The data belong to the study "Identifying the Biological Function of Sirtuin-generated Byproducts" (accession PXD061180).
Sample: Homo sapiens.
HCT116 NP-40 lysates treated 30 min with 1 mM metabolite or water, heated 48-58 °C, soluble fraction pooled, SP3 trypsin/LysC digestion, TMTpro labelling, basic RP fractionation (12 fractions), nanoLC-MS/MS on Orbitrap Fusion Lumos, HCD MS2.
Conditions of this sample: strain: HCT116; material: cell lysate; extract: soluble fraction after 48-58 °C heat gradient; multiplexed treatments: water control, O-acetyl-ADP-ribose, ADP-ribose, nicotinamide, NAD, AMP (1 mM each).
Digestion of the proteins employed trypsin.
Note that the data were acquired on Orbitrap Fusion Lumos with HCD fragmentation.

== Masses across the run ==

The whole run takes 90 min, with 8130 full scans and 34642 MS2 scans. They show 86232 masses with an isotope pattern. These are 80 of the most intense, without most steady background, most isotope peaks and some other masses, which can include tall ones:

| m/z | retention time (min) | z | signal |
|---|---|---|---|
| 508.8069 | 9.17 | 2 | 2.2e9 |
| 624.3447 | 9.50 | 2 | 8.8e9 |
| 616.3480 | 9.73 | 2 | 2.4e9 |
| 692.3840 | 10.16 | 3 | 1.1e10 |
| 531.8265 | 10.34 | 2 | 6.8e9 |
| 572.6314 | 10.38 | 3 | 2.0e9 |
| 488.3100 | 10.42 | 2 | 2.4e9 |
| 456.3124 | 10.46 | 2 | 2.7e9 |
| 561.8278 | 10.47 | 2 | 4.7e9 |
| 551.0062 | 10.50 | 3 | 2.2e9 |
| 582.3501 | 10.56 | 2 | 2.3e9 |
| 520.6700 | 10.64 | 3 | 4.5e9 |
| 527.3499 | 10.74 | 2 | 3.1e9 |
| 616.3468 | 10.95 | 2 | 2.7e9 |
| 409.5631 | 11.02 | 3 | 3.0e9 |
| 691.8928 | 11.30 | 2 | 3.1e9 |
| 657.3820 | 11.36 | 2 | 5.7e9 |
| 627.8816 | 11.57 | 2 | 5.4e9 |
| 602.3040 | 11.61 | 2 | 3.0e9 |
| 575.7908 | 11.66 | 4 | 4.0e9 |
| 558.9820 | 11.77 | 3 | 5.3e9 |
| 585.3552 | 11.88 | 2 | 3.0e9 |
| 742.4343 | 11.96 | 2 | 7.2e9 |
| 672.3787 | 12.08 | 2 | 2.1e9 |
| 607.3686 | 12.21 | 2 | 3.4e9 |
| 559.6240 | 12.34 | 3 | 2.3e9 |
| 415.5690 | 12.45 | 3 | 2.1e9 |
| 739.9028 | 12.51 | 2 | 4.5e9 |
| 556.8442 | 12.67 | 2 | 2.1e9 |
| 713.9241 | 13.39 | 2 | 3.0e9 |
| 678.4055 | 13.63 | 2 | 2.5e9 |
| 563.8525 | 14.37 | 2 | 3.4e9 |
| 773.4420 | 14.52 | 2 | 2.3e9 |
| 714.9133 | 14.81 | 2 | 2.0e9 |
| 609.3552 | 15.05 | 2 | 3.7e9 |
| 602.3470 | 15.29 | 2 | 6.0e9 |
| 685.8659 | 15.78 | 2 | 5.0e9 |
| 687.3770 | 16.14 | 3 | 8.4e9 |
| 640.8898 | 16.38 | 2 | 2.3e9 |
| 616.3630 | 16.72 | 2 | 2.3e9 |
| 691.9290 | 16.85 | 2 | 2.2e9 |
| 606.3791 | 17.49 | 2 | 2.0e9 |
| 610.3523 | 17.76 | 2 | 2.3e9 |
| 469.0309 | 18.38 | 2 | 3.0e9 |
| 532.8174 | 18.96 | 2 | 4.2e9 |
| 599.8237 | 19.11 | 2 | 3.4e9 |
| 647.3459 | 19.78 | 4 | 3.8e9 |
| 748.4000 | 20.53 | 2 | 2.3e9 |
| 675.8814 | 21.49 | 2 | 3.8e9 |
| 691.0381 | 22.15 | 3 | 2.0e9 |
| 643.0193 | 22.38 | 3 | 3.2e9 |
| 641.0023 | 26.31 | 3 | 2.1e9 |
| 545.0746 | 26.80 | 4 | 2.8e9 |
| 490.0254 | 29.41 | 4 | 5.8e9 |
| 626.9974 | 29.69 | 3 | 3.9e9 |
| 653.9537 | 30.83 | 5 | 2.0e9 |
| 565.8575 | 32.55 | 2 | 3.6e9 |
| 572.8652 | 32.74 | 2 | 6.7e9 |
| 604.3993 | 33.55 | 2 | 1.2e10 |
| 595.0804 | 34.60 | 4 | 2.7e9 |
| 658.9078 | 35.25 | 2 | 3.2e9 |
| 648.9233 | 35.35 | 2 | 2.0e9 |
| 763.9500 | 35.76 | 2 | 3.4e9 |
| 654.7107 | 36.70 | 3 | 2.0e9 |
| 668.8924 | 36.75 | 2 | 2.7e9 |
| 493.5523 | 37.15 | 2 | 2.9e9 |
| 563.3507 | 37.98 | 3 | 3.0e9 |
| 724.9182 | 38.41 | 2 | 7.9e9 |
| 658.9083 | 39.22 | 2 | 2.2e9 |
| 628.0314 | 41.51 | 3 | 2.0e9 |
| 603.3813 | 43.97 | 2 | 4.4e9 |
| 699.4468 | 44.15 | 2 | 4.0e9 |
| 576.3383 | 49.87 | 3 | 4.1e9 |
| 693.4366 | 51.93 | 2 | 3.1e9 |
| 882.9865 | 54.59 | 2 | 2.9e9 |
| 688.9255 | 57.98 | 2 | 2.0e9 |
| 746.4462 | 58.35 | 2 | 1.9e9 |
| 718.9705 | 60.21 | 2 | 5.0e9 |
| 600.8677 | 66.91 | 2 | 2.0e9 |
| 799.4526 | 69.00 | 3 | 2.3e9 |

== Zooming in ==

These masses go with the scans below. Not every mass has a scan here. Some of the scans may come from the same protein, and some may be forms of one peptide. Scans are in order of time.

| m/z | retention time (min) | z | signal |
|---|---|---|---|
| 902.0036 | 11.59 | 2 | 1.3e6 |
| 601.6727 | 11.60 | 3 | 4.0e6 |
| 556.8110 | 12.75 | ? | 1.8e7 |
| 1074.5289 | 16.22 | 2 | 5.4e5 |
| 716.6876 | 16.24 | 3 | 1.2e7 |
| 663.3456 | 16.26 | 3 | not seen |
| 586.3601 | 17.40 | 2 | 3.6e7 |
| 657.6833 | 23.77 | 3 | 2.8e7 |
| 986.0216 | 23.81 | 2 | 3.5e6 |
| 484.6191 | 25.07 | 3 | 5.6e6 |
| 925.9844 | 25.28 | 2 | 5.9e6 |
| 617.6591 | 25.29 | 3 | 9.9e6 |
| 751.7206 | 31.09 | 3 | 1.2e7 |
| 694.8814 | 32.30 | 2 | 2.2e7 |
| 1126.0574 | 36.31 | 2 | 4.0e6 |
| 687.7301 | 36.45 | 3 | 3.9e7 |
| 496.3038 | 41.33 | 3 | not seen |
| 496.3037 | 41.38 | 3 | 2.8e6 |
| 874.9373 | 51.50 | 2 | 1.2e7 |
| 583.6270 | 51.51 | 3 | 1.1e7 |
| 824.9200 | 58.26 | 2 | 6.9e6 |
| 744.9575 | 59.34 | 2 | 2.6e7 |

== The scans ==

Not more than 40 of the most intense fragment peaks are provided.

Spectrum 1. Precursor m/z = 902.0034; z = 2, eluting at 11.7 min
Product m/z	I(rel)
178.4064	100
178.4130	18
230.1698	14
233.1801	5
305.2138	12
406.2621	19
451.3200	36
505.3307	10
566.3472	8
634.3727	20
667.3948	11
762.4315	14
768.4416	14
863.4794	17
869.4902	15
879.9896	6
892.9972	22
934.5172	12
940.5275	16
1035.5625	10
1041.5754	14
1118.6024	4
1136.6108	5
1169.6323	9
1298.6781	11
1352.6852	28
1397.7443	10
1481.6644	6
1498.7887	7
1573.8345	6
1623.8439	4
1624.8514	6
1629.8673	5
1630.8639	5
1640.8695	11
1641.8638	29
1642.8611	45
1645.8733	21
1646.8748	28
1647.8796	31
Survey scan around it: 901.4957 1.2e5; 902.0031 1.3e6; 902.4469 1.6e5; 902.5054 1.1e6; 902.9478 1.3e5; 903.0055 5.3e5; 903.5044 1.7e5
Ranked matches:
#1 [TMTpro]-TVEQTATTTN[Deamidated]K[TMTpro], probability 0.99
From: U2 small nuclear ribonucleoprotein B'' (SNRPB2, P08579)
Matched peaks:
m/z 305.2138: cleaved tag
m/z 406.2621: b1
m/z 451.3200: y1
m/z 505.3307: b2
m/z 566.3472: y2
m/z 634.3727: b3
m/z 667.3948: y3
m/z 762.4315: b4
m/z 768.4416: y4
m/z 863.4794: b5
m/z 869.4902: y5
m/z 892.9972: p-H2O^2+
m/z 934.5172: b6
m/z 940.5275: y6
m/z 1035.5625: b7
m/z 1041.5754: y7
m/z 1118.6024: b8-H2O
m/z 1136.6108: b8
m/z 1169.6323: y8
m/z 1298.6781: y9
m/z 1352.6852: b10
m/z 1397.7443: y10

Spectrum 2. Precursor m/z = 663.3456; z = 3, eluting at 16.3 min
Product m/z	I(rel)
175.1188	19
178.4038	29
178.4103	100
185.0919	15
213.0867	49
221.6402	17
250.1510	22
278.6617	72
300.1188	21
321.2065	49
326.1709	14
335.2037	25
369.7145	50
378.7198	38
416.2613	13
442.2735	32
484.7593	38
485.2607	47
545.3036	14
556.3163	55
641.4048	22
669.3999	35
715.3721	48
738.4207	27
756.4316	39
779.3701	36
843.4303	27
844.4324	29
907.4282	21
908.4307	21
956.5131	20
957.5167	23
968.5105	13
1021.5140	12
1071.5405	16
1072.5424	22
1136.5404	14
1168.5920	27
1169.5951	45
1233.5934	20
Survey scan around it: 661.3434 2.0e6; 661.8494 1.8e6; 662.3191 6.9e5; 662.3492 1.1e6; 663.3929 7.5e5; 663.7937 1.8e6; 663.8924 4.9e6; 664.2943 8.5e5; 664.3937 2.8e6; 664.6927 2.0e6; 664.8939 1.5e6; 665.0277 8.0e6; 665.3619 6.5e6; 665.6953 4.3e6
Ranked matches:
#1 [TMTpro]-HGGLSPDLQSM[Oxidation]EQIR, probability 0.99
From: Serine/threonine-protein phosphatase PP1-alpha catalytic subunit (PPP1CA, P62136) (or a close relative)
Matched peaks:
m/z 175.1188: y1
m/z 185.0919: internal SP
m/z 213.0867: internal PD
m/z 221.6402: b1^2+
m/z 250.1510: b2^2+
m/z 278.6617: b3^2+
m/z 300.1188: internal SPD
m/z 326.1709: internal PDL
m/z 335.2037: b4^2+
m/z 369.7145: b5-H2O^2+
m/z 378.7198: b5^2+
m/z 416.2613: y3
m/z 442.2735: b1
m/z 484.7593: b7^2+
m/z 545.3036: y4
m/z 556.3163: b3
m/z 641.4048: a4
m/z 669.3999: b4
m/z 715.3721: y6-CH4SO
m/z 738.4207: b5-H2O
m/z 756.4316: b5
m/z 779.3701: y6
m/z 843.4303: y7-CH4SO
m/z 844.4324: y7-CH4SO isotope
m/z 907.4282: y7
m/z 908.4307: y7 isotope
m/z 956.5131: y8-CH4SO
m/z 957.5167: y8-CH4SO isotope
m/z 968.5105: b7
m/z 1071.5405: y9-CH4SO
m/z 1168.5920: y10-CH4SO

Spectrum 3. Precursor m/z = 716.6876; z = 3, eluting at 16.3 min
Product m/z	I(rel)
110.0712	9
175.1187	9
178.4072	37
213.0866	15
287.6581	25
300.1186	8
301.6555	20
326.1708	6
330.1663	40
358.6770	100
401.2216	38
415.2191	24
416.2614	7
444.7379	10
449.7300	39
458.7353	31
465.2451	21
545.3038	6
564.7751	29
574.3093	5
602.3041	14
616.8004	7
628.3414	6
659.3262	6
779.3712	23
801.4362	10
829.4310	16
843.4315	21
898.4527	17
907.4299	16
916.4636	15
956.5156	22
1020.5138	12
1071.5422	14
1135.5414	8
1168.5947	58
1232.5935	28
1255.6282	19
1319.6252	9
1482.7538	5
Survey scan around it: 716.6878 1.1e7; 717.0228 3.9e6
Against scan 2, this peptide measures about 160.03 Da heavier. Recurring here: that scan's y1, y3, y4, y6 and y7. Moved by the same mass, divided by the ion's charge: that scan's b1 to 602.3041 (b2 here), b1^2+ to 301.6555 (b2^2+ here), b2^2+ to 330.1663 (b3^2+ here), b3^2+ to 358.6770 (b4^2+ here), b4 to 829.4310 (b5 here).
Ranked matches:
#1 [TMTpro]-C[Carbamidomethyl]HGGLSPDLQSM[Oxidation]EQIR, probability 0.99
From: Serine/threonine-protein phosphatase PP1-alpha catalytic subunit (PPP1CA, P62136) (or a close relative)
Matched peaks:
m/z 110.0712: imm(H)
m/z 175.1187: y1
m/z 213.0866: internal PD
m/z 300.1186: internal SPD
m/z 301.6555: b2^2+
m/z 326.1708: internal PDL
m/z 330.1663: b3^2+
m/z 358.6770: b4^2+
m/z 415.2191: b5^2+
m/z 416.2614: y3
m/z 449.7300: b6-H2O^2+
m/z 458.7353: b6^2+
m/z 465.2451: b1
m/z 545.3038: y4
m/z 564.7751: b8^2+
m/z 574.3093: a2
m/z 602.3041: b2
m/z 616.8004: y10^2+
m/z 628.3414: y5-CH4SO
m/z 659.3262: b3
m/z 779.3712: y6
m/z 801.4362: a5
m/z 829.4310: b5
m/z 843.4315: y7-CH4SO
m/z 898.4527: b6-H2O
m/z 907.4299: y7
m/z 916.4636: b6
m/z 956.5156: y8-CH4SO
m/z 1020.5138: y8
m/z 1071.5422: y9-CH4SO
m/z 1135.5414: y9
m/z 1168.5947: y10-CH4SO
m/z 1232.5935: y10
m/z 1255.6282: y11-CH4SO
m/z 1319.6252: y11
m/z 1482.7538: y14-CH4SO

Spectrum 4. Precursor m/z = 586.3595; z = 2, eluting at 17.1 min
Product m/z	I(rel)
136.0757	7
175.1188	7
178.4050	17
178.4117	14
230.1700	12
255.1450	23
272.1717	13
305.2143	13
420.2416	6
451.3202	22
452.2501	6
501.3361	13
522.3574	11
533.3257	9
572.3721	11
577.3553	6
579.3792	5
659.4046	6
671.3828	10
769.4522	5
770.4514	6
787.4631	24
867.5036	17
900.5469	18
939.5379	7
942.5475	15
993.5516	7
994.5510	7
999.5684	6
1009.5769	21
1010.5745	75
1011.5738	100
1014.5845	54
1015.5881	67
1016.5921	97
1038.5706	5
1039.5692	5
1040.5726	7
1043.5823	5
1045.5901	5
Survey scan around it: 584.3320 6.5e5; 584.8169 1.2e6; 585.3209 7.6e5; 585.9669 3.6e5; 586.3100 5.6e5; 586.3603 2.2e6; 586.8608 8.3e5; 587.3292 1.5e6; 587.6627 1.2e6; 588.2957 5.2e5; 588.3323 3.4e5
Ranked matches:
#1 [TMTpro]-PVASQLPR, probability 0.99
From: Prohibitin 1 (PHB1, P35232)
Matched peaks:
m/z 175.1188: y1
m/z 255.1450: y2-NH3
m/z 272.1717: y2
m/z 305.2143: cleaved tag
m/z 501.3361: b2
m/z 572.3721: b3
m/z 577.3553: p-H2O^2+
m/z 659.4046: b4
m/z 671.3828: y6
m/z 769.4522: b5-H2O
m/z 770.4514: y7
m/z 787.4631: b5
m/z 900.5469: b6

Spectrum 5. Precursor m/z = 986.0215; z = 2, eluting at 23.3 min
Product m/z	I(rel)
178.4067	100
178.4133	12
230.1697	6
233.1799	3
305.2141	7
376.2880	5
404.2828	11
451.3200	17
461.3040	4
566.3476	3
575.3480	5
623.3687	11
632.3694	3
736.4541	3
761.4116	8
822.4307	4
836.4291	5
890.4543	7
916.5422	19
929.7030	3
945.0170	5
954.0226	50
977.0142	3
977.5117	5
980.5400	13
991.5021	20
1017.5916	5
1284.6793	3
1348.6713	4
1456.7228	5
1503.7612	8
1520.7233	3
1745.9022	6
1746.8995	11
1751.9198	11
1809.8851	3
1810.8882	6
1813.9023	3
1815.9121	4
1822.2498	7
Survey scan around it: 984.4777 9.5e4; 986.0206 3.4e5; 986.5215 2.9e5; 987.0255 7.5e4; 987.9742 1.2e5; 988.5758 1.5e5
Ranked matches:
#1 [TMTpro]-VGNGEETPM[Oxidation]IGDK[TMTpro], probability 0.99
From: Peptidyl-prolyl cis-trans isomerase FKBP5 (FKBP5, Q13451)
Matched peaks:
m/z 305.2141: cleaved tag
m/z 376.2880: a1
m/z 404.2828: b1
m/z 451.3200: y1
m/z 461.3040: b2
m/z 566.3476: y2
m/z 575.3480: b3
m/z 623.3687: y3
m/z 632.3694: b4
m/z 736.4541: y4
m/z 761.4116: b5
m/z 890.4543: b6
m/z 916.5422: y6-CH4SO
m/z 954.0226: p-CH4SO^2+
m/z 977.0142: p-H2O^2+
m/z 977.5117: p-NH3^2+
m/z 980.5400: y6
m/z 991.5021: b7
m/z 1017.5916: y7-CH4SO
m/z 1284.6793: b10-CH4SO
m/z 1348.6713: b10
m/z 1456.7228: b12-CH4SO
m/z 1503.7612: y12-CH4SO
m/z 1520.7233: b12

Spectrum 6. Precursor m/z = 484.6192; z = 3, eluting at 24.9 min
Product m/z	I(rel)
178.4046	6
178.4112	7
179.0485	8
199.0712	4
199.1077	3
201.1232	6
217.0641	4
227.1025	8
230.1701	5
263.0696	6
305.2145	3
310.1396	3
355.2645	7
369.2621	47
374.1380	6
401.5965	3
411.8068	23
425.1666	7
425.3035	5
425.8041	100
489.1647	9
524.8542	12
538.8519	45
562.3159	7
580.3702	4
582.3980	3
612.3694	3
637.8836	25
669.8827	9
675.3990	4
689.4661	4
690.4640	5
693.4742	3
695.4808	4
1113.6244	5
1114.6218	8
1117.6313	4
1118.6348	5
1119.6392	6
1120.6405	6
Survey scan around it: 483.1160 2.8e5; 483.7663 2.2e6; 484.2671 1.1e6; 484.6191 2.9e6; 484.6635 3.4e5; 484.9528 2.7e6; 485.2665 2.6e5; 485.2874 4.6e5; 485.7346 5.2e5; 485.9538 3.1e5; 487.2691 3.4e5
Ranked matches: none found

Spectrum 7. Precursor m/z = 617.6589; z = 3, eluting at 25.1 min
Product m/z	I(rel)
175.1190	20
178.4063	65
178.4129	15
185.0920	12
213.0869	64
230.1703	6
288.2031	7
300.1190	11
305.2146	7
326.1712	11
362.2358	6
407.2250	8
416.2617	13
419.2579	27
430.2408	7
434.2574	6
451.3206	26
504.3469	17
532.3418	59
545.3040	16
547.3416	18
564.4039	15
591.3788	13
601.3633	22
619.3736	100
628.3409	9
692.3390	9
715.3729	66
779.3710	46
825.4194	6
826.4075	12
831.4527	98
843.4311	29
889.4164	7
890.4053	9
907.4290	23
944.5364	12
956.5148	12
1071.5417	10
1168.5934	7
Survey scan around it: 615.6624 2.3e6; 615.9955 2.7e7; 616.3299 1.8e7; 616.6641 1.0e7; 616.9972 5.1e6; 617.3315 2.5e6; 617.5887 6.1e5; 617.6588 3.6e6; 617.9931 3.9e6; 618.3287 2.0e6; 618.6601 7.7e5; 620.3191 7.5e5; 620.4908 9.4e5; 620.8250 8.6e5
Relative to scan 2, the neutral mass is about 137.06 Da lighter. The peaks in common include scan 2's y1, y3, y4, y6 and y7. Moved by the same mass: that scan's b3 to 419.2579 (b2 here), b4 to 532.3418 (b3 here), b5 to 619.3736 (b4 here), b7 to 831.4527 (b6 here).
Ranked matches:
#1 [TMTpro]-GGLSPDLQSM[Oxidation]EQIR, probability 0.99
From: Serine/threonine-protein phosphatase PP1-alpha catalytic subunit (PPP1CA, P62136) (or a close relative)
Matched peaks:
m/z 175.1190: y1
m/z 185.0920: internal SP
m/z 213.0869: internal PD
m/z 288.2031: y2
m/z 300.1190: internal SPD
m/z 305.2146: cleaved tag
m/z 326.1712: internal PDL
m/z 362.2358: b1
m/z 416.2617: y3
m/z 419.2579: b2
m/z 504.3469: a3
m/z 532.3418: b3
m/z 545.3040: y4
m/z 591.3788: a4
m/z 601.3633: b4-H2O
m/z 619.3736: b4
m/z 628.3409: y5-CH4SO
m/z 692.3390: y5
m/z 715.3729: y6-CH4SO
m/z 779.3710: y6
m/z 831.4527: b6
m/z 843.4311: y7-CH4SO
m/z 889.4164: y7-H2O
m/z 890.4053: y7-NH3
m/z 907.4290: y7
m/z 944.5364: b7
m/z 956.5148: y8-CH4SO
m/z 1071.5417: y9-CH4SO
m/z 1168.5934: y10-CH4SO

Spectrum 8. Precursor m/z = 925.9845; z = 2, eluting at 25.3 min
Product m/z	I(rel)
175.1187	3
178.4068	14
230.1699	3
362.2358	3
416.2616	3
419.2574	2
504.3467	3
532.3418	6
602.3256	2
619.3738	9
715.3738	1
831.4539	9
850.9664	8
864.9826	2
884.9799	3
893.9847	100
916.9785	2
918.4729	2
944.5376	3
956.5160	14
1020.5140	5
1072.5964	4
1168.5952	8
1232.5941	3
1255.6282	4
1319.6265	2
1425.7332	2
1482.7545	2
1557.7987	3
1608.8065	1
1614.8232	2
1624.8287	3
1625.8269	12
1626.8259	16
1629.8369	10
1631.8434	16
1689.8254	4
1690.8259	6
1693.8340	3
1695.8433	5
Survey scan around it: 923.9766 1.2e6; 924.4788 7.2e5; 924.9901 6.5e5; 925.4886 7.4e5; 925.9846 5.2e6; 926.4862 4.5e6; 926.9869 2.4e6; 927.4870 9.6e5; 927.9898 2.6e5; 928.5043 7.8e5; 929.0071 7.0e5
Same neutral mass as scan 7, at another charge and at about the same time. The peaks in common include that scan's b1, b2, b3, b4, b6, b7, y1 and y3.
Ranked matches:
#1 [TMTpro]-GGLSPDLQSM[Oxidation]EQIR, probability 0.99
From: Serine/threonine-protein phosphatase PP1-alpha catalytic subunit (PPP1CA, P62136) (or a close relative)
Matched peaks:
m/z 175.1187: y1
m/z 362.2358: b1
m/z 416.2616: y3
m/z 419.2574: b2
m/z 504.3467: a3
m/z 532.3418: b3
m/z 619.3738: b4
m/z 715.3738: y6-CH4SO
m/z 831.4539: b6
m/z 893.9847: p-CH4SO^2+
m/z 916.9785: p-H2O^2+
m/z 944.5376: b7
m/z 956.5160: y8-CH4SO
m/z 1020.5140: y8
m/z 1072.5964: b8
m/z 1168.5952: y10-CH4SO
m/z 1232.5941: y10
m/z 1255.6282: y11-CH4SO
m/z 1319.6265: y11
m/z 1425.7332: y13-CH4SO

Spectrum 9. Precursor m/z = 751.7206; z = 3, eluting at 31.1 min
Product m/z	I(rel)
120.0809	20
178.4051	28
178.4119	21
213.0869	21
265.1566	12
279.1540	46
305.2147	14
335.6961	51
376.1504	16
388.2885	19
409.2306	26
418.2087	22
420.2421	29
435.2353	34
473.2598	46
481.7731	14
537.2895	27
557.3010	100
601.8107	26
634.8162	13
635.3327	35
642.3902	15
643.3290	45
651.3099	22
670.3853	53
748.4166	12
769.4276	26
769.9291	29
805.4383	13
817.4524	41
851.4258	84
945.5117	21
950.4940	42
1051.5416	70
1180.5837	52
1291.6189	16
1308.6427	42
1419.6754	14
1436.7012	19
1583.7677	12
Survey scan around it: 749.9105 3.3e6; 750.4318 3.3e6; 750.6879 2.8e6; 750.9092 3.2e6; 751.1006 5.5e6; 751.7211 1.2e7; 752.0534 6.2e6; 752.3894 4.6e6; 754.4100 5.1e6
Ranked matches:
#1 [TMTpro]-DHLFQQETVVTSEPYR, probability 0.99
From: Sprouty-related, EVH1 domain-containing protein 1 (SPRED1, Q7Z699)
Matched peaks:
m/z 120.0809: imm(F)
m/z 279.1540: b2^2+
m/z 305.2147: cleaved tag
m/z 335.6961: b3^2+
m/z 409.2306: b4^2+
m/z 418.2087: y3-NH3
m/z 420.2421: b1
m/z 435.2353: y3
m/z 473.2598: b5^2+
m/z 537.2895: b6^2+
m/z 557.3010: b2
m/z 601.8107: b7^2+
m/z 642.3902: a3
m/z 643.3290: b8-H2O^2+
m/z 651.3099: y5
m/z 670.3853: b3
m/z 817.4524: b4
m/z 851.4258: y7
m/z 945.5117: b5
m/z 950.4940: y8
m/z 1051.5416: y9
m/z 1180.5837: y10
m/z 1291.6189: y11-NH3
m/z 1308.6427: y11
m/z 1419.6754: y12-NH3
m/z 1436.7012: y12
m/z 1583.7677: y13

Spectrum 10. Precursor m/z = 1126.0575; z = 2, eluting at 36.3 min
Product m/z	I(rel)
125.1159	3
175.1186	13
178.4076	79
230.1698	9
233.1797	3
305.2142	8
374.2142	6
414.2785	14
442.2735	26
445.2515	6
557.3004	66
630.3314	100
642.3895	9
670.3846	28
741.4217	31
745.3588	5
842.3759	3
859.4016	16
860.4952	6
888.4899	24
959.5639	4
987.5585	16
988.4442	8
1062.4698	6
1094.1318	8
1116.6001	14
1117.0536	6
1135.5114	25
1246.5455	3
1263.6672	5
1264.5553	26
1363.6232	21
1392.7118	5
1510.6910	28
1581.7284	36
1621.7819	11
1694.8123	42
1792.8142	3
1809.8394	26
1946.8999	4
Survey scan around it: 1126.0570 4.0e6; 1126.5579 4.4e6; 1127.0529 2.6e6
Ranked matches:
#1 [TMTpro]-HDIAFVEFENDGQAGAAR, probability 0.99
From: U2 small nuclear ribonucleoprotein B'' (SNRPB2, P08579)
Matched peaks:
m/z 175.1186: y1
m/z 305.2142: cleaved tag
m/z 374.2142: y4
m/z 414.2785: a1
m/z 442.2735: b1
m/z 445.2515: y5
m/z 557.3004: b2
m/z 630.3314: y7
m/z 642.3895: a3
m/z 670.3846: b3
m/z 741.4217: b4
m/z 745.3588: y8
m/z 842.3759: y9-NH3
m/z 859.4016: y9
m/z 860.4952: a5
m/z 888.4899: b5
m/z 959.5639: a6
m/z 987.5585: b6
m/z 988.4442: y10
m/z 1116.6001: b7
m/z 1117.0536: p-H2O^2+
m/z 1135.5114: y11
m/z 1246.5455: y12-H2O
m/z 1263.6672: b8
m/z 1264.5553: y12
m/z 1363.6232: y13
m/z 1392.7118: b9
m/z 1510.6910: y14
m/z 1581.7284: y15
m/z 1621.7819: b11
m/z 1694.8123: y16
m/z 1792.8142: y17-NH3
m/z 1809.8394: y17

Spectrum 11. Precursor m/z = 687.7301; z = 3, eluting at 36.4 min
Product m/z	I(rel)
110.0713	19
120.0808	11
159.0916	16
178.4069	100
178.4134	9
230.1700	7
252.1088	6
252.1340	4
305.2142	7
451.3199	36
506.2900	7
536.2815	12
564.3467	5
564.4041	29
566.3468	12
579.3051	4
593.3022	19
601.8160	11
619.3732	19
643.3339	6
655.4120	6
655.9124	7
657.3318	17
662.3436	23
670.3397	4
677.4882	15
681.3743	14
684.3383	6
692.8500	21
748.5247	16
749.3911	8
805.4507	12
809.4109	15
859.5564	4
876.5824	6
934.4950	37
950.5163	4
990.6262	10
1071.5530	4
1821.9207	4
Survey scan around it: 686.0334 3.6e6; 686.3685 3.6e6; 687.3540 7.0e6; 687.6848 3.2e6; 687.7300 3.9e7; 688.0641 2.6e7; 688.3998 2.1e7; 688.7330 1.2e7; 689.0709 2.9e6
Ranked matches:
#1 [TMTpro]-SNLWEHNQAIIK[TMTpro], probability 0.99
From: Endothelin-converting enzyme 1 (ECE1, P42892)
Matched peaks:
m/z 110.0713: imm(H)
m/z 159.0916: imm(W)
m/z 252.1088: internal HN
m/z 305.2142: cleaved tag
m/z 451.3199: y1
m/z 506.2900: b2
m/z 536.2815: b6^2+
m/z 564.3467: y7^2+
m/z 564.4041: y2
m/z 593.3022: b7^2+
m/z 619.3732: b3
m/z 657.3318: b8^2+
m/z 677.4882: y3
m/z 684.3383: b9-NH3^2+
m/z 692.8500: b9^2+
m/z 748.5247: y4
m/z 749.3911: b10^2+
m/z 805.4507: b4
m/z 859.5564: y5-NH3
m/z 876.5824: y5
m/z 934.4950: b5
m/z 990.6262: y6
m/z 1071.5530: b6

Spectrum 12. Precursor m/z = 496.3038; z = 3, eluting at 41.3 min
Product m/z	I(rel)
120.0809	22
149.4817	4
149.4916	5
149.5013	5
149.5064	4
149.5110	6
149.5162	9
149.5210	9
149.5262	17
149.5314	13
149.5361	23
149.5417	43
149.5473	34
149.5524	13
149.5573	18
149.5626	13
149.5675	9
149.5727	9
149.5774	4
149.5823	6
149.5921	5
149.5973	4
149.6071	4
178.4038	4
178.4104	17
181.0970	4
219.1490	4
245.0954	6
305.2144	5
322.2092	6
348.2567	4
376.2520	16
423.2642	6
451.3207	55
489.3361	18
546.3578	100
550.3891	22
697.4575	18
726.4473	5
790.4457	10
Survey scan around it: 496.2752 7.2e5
Ranked matches:
#1 [TMTpro]-ALGPM[Oxidation]FVK[TMTpro], probability 0.99
From: Endothelin-converting enzyme 1 (ECE1, P42892)
Matched peaks:
m/z 120.0809: imm(F)
m/z 245.0954: internal PM[Oxidation]
m/z 305.2144: cleaved tag
m/z 348.2567: a1
m/z 376.2520: b1
m/z 451.3207: y1
m/z 489.3361: b2
m/z 546.3578: b3
m/z 550.3891: y2
m/z 697.4575: y3
m/z 726.4473: b5-CH4SO
m/z 790.4457: b5

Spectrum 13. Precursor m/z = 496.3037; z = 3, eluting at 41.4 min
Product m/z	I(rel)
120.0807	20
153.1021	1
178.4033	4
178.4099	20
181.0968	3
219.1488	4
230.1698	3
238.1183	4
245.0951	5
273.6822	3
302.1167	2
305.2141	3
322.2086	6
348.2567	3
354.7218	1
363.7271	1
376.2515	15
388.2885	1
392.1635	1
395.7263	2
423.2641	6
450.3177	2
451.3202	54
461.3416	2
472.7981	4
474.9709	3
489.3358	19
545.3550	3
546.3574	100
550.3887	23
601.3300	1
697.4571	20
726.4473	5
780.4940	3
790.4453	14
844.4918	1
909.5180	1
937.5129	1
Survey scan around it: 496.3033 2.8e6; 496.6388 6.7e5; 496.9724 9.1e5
The same precursor as scan 12 and at about the same time. Recurring here: scan 12's b1, b2, b3, b5, y1, y2 and y3.
Ranked matches:
#1 [TMTpro]-ALGPM[Oxidation]FVK[TMTpro], probability 0.99
From: Endothelin-converting enzyme 1 (ECE1, P42892)
Matched peaks:
m/z 120.0807: imm(F)
m/z 245.0951: internal PM[Oxidation]
m/z 302.1167: internal GPM[Oxidation]
m/z 305.2141: cleaved tag
m/z 348.2567: a1
m/z 376.2515: b1
m/z 392.1635: internal PM[Oxidation]F
m/z 451.3202: y1
m/z 461.3416: a2
m/z 474.9709: p-CH4SO^3+
m/z 489.3358: b2
m/z 546.3574: b3
m/z 550.3887: y2
m/z 697.4571: y3
m/z 726.4473: b5-CH4SO
m/z 780.4940: y4-CH4SO
m/z 790.4453: b5
m/z 844.4918: y4
m/z 909.5180: a6
m/z 937.5129: b6

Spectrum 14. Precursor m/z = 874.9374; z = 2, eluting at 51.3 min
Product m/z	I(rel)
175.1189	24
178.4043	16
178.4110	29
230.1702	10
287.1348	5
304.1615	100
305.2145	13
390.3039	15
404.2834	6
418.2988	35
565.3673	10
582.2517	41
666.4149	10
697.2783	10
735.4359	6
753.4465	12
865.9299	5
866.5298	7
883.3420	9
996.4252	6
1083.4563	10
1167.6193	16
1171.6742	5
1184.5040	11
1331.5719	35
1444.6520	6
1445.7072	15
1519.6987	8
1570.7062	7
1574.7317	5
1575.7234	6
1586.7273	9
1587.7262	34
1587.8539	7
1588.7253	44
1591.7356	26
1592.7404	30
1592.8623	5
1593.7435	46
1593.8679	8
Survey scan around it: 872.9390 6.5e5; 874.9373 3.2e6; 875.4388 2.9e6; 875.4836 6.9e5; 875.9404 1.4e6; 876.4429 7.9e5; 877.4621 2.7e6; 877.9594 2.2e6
Ranked matches:
#1 [TMTpro]-IFTSIGEDYDER, probability 0.99
From: Prohibitin 1 (PHB1, P35232)
Matched peaks:
m/z 175.1189: y1
m/z 287.1348: y2-NH3
m/z 304.1615: y2
m/z 305.2145: cleaved tag
m/z 390.3039: a1
m/z 418.2988: b1
m/z 565.3673: b2
m/z 582.2517: y4
m/z 666.4149: b3
m/z 697.2783: y5
m/z 735.4359: b4-H2O
m/z 753.4465: b4
m/z 865.9299: p-H2O^2+
m/z 866.5298: b5
m/z 883.3420: y7
m/z 996.4252: y8
m/z 1083.4563: y9
m/z 1167.6193: b8
m/z 1184.5040: y10
m/z 1331.5719: y11
m/z 1445.7072: b10

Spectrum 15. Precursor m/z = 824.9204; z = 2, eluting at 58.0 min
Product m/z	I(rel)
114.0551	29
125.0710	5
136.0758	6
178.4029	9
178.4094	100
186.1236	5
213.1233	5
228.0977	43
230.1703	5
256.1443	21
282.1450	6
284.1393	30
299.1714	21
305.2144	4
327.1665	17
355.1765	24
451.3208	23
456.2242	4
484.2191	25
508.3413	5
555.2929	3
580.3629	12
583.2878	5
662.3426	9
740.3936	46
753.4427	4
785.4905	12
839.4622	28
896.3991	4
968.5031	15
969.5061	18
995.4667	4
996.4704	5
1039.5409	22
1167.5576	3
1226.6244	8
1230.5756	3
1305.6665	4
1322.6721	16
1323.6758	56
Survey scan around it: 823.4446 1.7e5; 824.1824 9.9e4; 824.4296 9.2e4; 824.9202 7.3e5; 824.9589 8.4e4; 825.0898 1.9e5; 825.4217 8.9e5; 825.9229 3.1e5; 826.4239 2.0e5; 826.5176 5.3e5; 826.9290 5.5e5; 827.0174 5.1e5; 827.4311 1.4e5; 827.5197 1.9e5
Ranked matches:
#1 [Acetyl]-ANVPWAEVC[Carbamidomethyl]EK[TMTpro], probability 0.99
From: KIF-binding protein (KIFBP, Q96EK5)
Matched peaks:
m/z 114.0551: b1
m/z 228.0977: b2
m/z 256.1443: internal PW-CO
m/z 284.1393: internal PW
m/z 299.1714: a3
m/z 305.2144: cleaved tag
m/z 327.1665: b3
m/z 355.1765: internal PWA
m/z 451.3208: y1
m/z 484.2191: internal PWAE
m/z 580.3629: y2
m/z 583.2878: internal PWAEV
m/z 740.3936: y3
m/z 839.4622: y4
m/z 968.5031: y5
m/z 969.5061: y5 isotope
m/z 1039.5409: y6
m/z 1322.6721: y8

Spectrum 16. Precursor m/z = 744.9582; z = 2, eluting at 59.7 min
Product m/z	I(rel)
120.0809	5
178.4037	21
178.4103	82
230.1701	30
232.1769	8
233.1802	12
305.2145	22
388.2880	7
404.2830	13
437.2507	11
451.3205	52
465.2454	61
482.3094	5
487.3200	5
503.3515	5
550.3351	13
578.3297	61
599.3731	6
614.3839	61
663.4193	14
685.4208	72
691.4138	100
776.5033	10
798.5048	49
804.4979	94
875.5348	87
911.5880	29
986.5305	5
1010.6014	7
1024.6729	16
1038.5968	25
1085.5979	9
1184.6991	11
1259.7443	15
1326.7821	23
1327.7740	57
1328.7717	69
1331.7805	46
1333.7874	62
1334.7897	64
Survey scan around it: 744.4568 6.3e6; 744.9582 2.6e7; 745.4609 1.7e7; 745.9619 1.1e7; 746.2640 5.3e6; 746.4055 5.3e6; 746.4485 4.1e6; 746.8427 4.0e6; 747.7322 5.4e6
Ranked matches:
#1 [TMTpro]-C[Carbamidomethyl]LLLAYK[TMTpro], probability 0.99
From: Serine/threonine-protein phosphatase PP1-alpha catalytic subunit (PPP1CA, P62136) (or a close relative)
Matched peaks:
m/z 305.2145: cleaved tag
m/z 437.2507: a1
m/z 451.3205: y1
m/z 465.2454: b1
m/z 550.3351: a2
m/z 578.3297: b2
m/z 614.3839: y2
m/z 663.4193: a3
m/z 685.4208: y3
m/z 691.4138: b3
m/z 776.5033: a4
m/z 798.5048: y4
m/z 804.4979: b4
m/z 875.5348: b5
m/z 911.5880: y5
m/z 1010.6014: a6
m/z 1024.6729: y6
m/z 1038.5968: b6

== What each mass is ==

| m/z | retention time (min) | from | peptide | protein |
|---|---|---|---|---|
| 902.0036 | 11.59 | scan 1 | [TMTpro]-TVEQTATTTN[Deamidated]K[TMTpro] | SNRPB2 |
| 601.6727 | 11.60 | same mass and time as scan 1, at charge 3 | [TMTpro]-TVEQTATTTN[Deamidated]K[TMTpro] | SNRPB2 |
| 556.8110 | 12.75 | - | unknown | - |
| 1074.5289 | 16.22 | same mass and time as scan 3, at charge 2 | [TMTpro]-C[Carbamidomethyl]HGGLSPDLQSM[Oxidation]EQIR | PPP1CA (or a close relative) |
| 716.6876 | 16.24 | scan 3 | [TMTpro]-C[Carbamidomethyl]HGGLSPDLQSM[Oxidation]EQIR | PPP1CA (or a close relative) |
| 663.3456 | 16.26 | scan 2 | [TMTpro]-HGGLSPDLQSM[Oxidation]EQIR | PPP1CA (or a close relative) |
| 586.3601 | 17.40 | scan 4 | [TMTpro]-PVASQLPR | PHB1 |
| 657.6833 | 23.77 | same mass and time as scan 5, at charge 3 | [TMTpro]-VGNGEETPM[Oxidation]IGDK[TMTpro] | FKBP5 |
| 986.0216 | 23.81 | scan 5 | [TMTpro]-VGNGEETPM[Oxidation]IGDK[TMTpro] | FKBP5 |
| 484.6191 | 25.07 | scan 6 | unknown | - |
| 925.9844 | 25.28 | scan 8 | [TMTpro]-GGLSPDLQSM[Oxidation]EQIR | PPP1CA (or a close relative) |
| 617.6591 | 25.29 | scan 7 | [TMTpro]-GGLSPDLQSM[Oxidation]EQIR | PPP1CA (or a close relative) |
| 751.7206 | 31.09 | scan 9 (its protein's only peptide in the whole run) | [TMTpro]-DHLFQQETVVTSEPYR | SPRED1 (rests on one peptide) |
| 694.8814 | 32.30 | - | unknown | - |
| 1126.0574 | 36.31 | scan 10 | [TMTpro]-HDIAFVEFENDGQAGAAR | SNRPB2 |
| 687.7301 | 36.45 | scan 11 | [TMTpro]-SNLWEHNQAIIK[TMTpro] | ECE1 |
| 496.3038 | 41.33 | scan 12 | [TMTpro]-ALGPM[Oxidation]FVK[TMTpro] | ECE1 |
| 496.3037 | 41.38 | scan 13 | [TMTpro]-ALGPM[Oxidation]FVK[TMTpro] | ECE1 |
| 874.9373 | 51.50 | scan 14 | [TMTpro]-IFTSIGEDYDER | PHB1 |
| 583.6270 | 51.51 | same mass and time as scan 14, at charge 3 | [TMTpro]-IFTSIGEDYDER | PHB1 |
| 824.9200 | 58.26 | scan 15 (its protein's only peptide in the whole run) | [Acetyl]-ANVPWAEVC[Carbamidomethyl]EK[TMTpro] | KIFBP (rests on one peptide) |
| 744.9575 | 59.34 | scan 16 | [TMTpro]-C[Carbamidomethyl]LLLAYK[TMTpro] | PPP1CA (or a close relative) |

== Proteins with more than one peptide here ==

- Scans 1 and 10: 2 peptides of U2 small nuclear ribonucleoprotein B'' (SNRPB2, P08579). These scans cover residues 112-122 and 187-204 of its 225 residues.
- Scans 2, 3, 7, 8 and 16: 4 peptides of Serine/threonine-protein phosphatase PP1-alpha catalytic subunit (PPP1CA, P62136). These scans cover residues 105-111 and 172-187 of its 330 residues. Each could also come from a close relative.
- Scans 4 and 14: 2 peptides of Prohibitin 1 (PHB1, P35232). These scans cover residues 98-117 of its 272 residues.
- Scans 11, 12 and 13: 2 peptides of Endothelin-converting enzyme 1 (ECE1, P42892). These scans cover residues 150-161 and 446-453 of its 770 residues.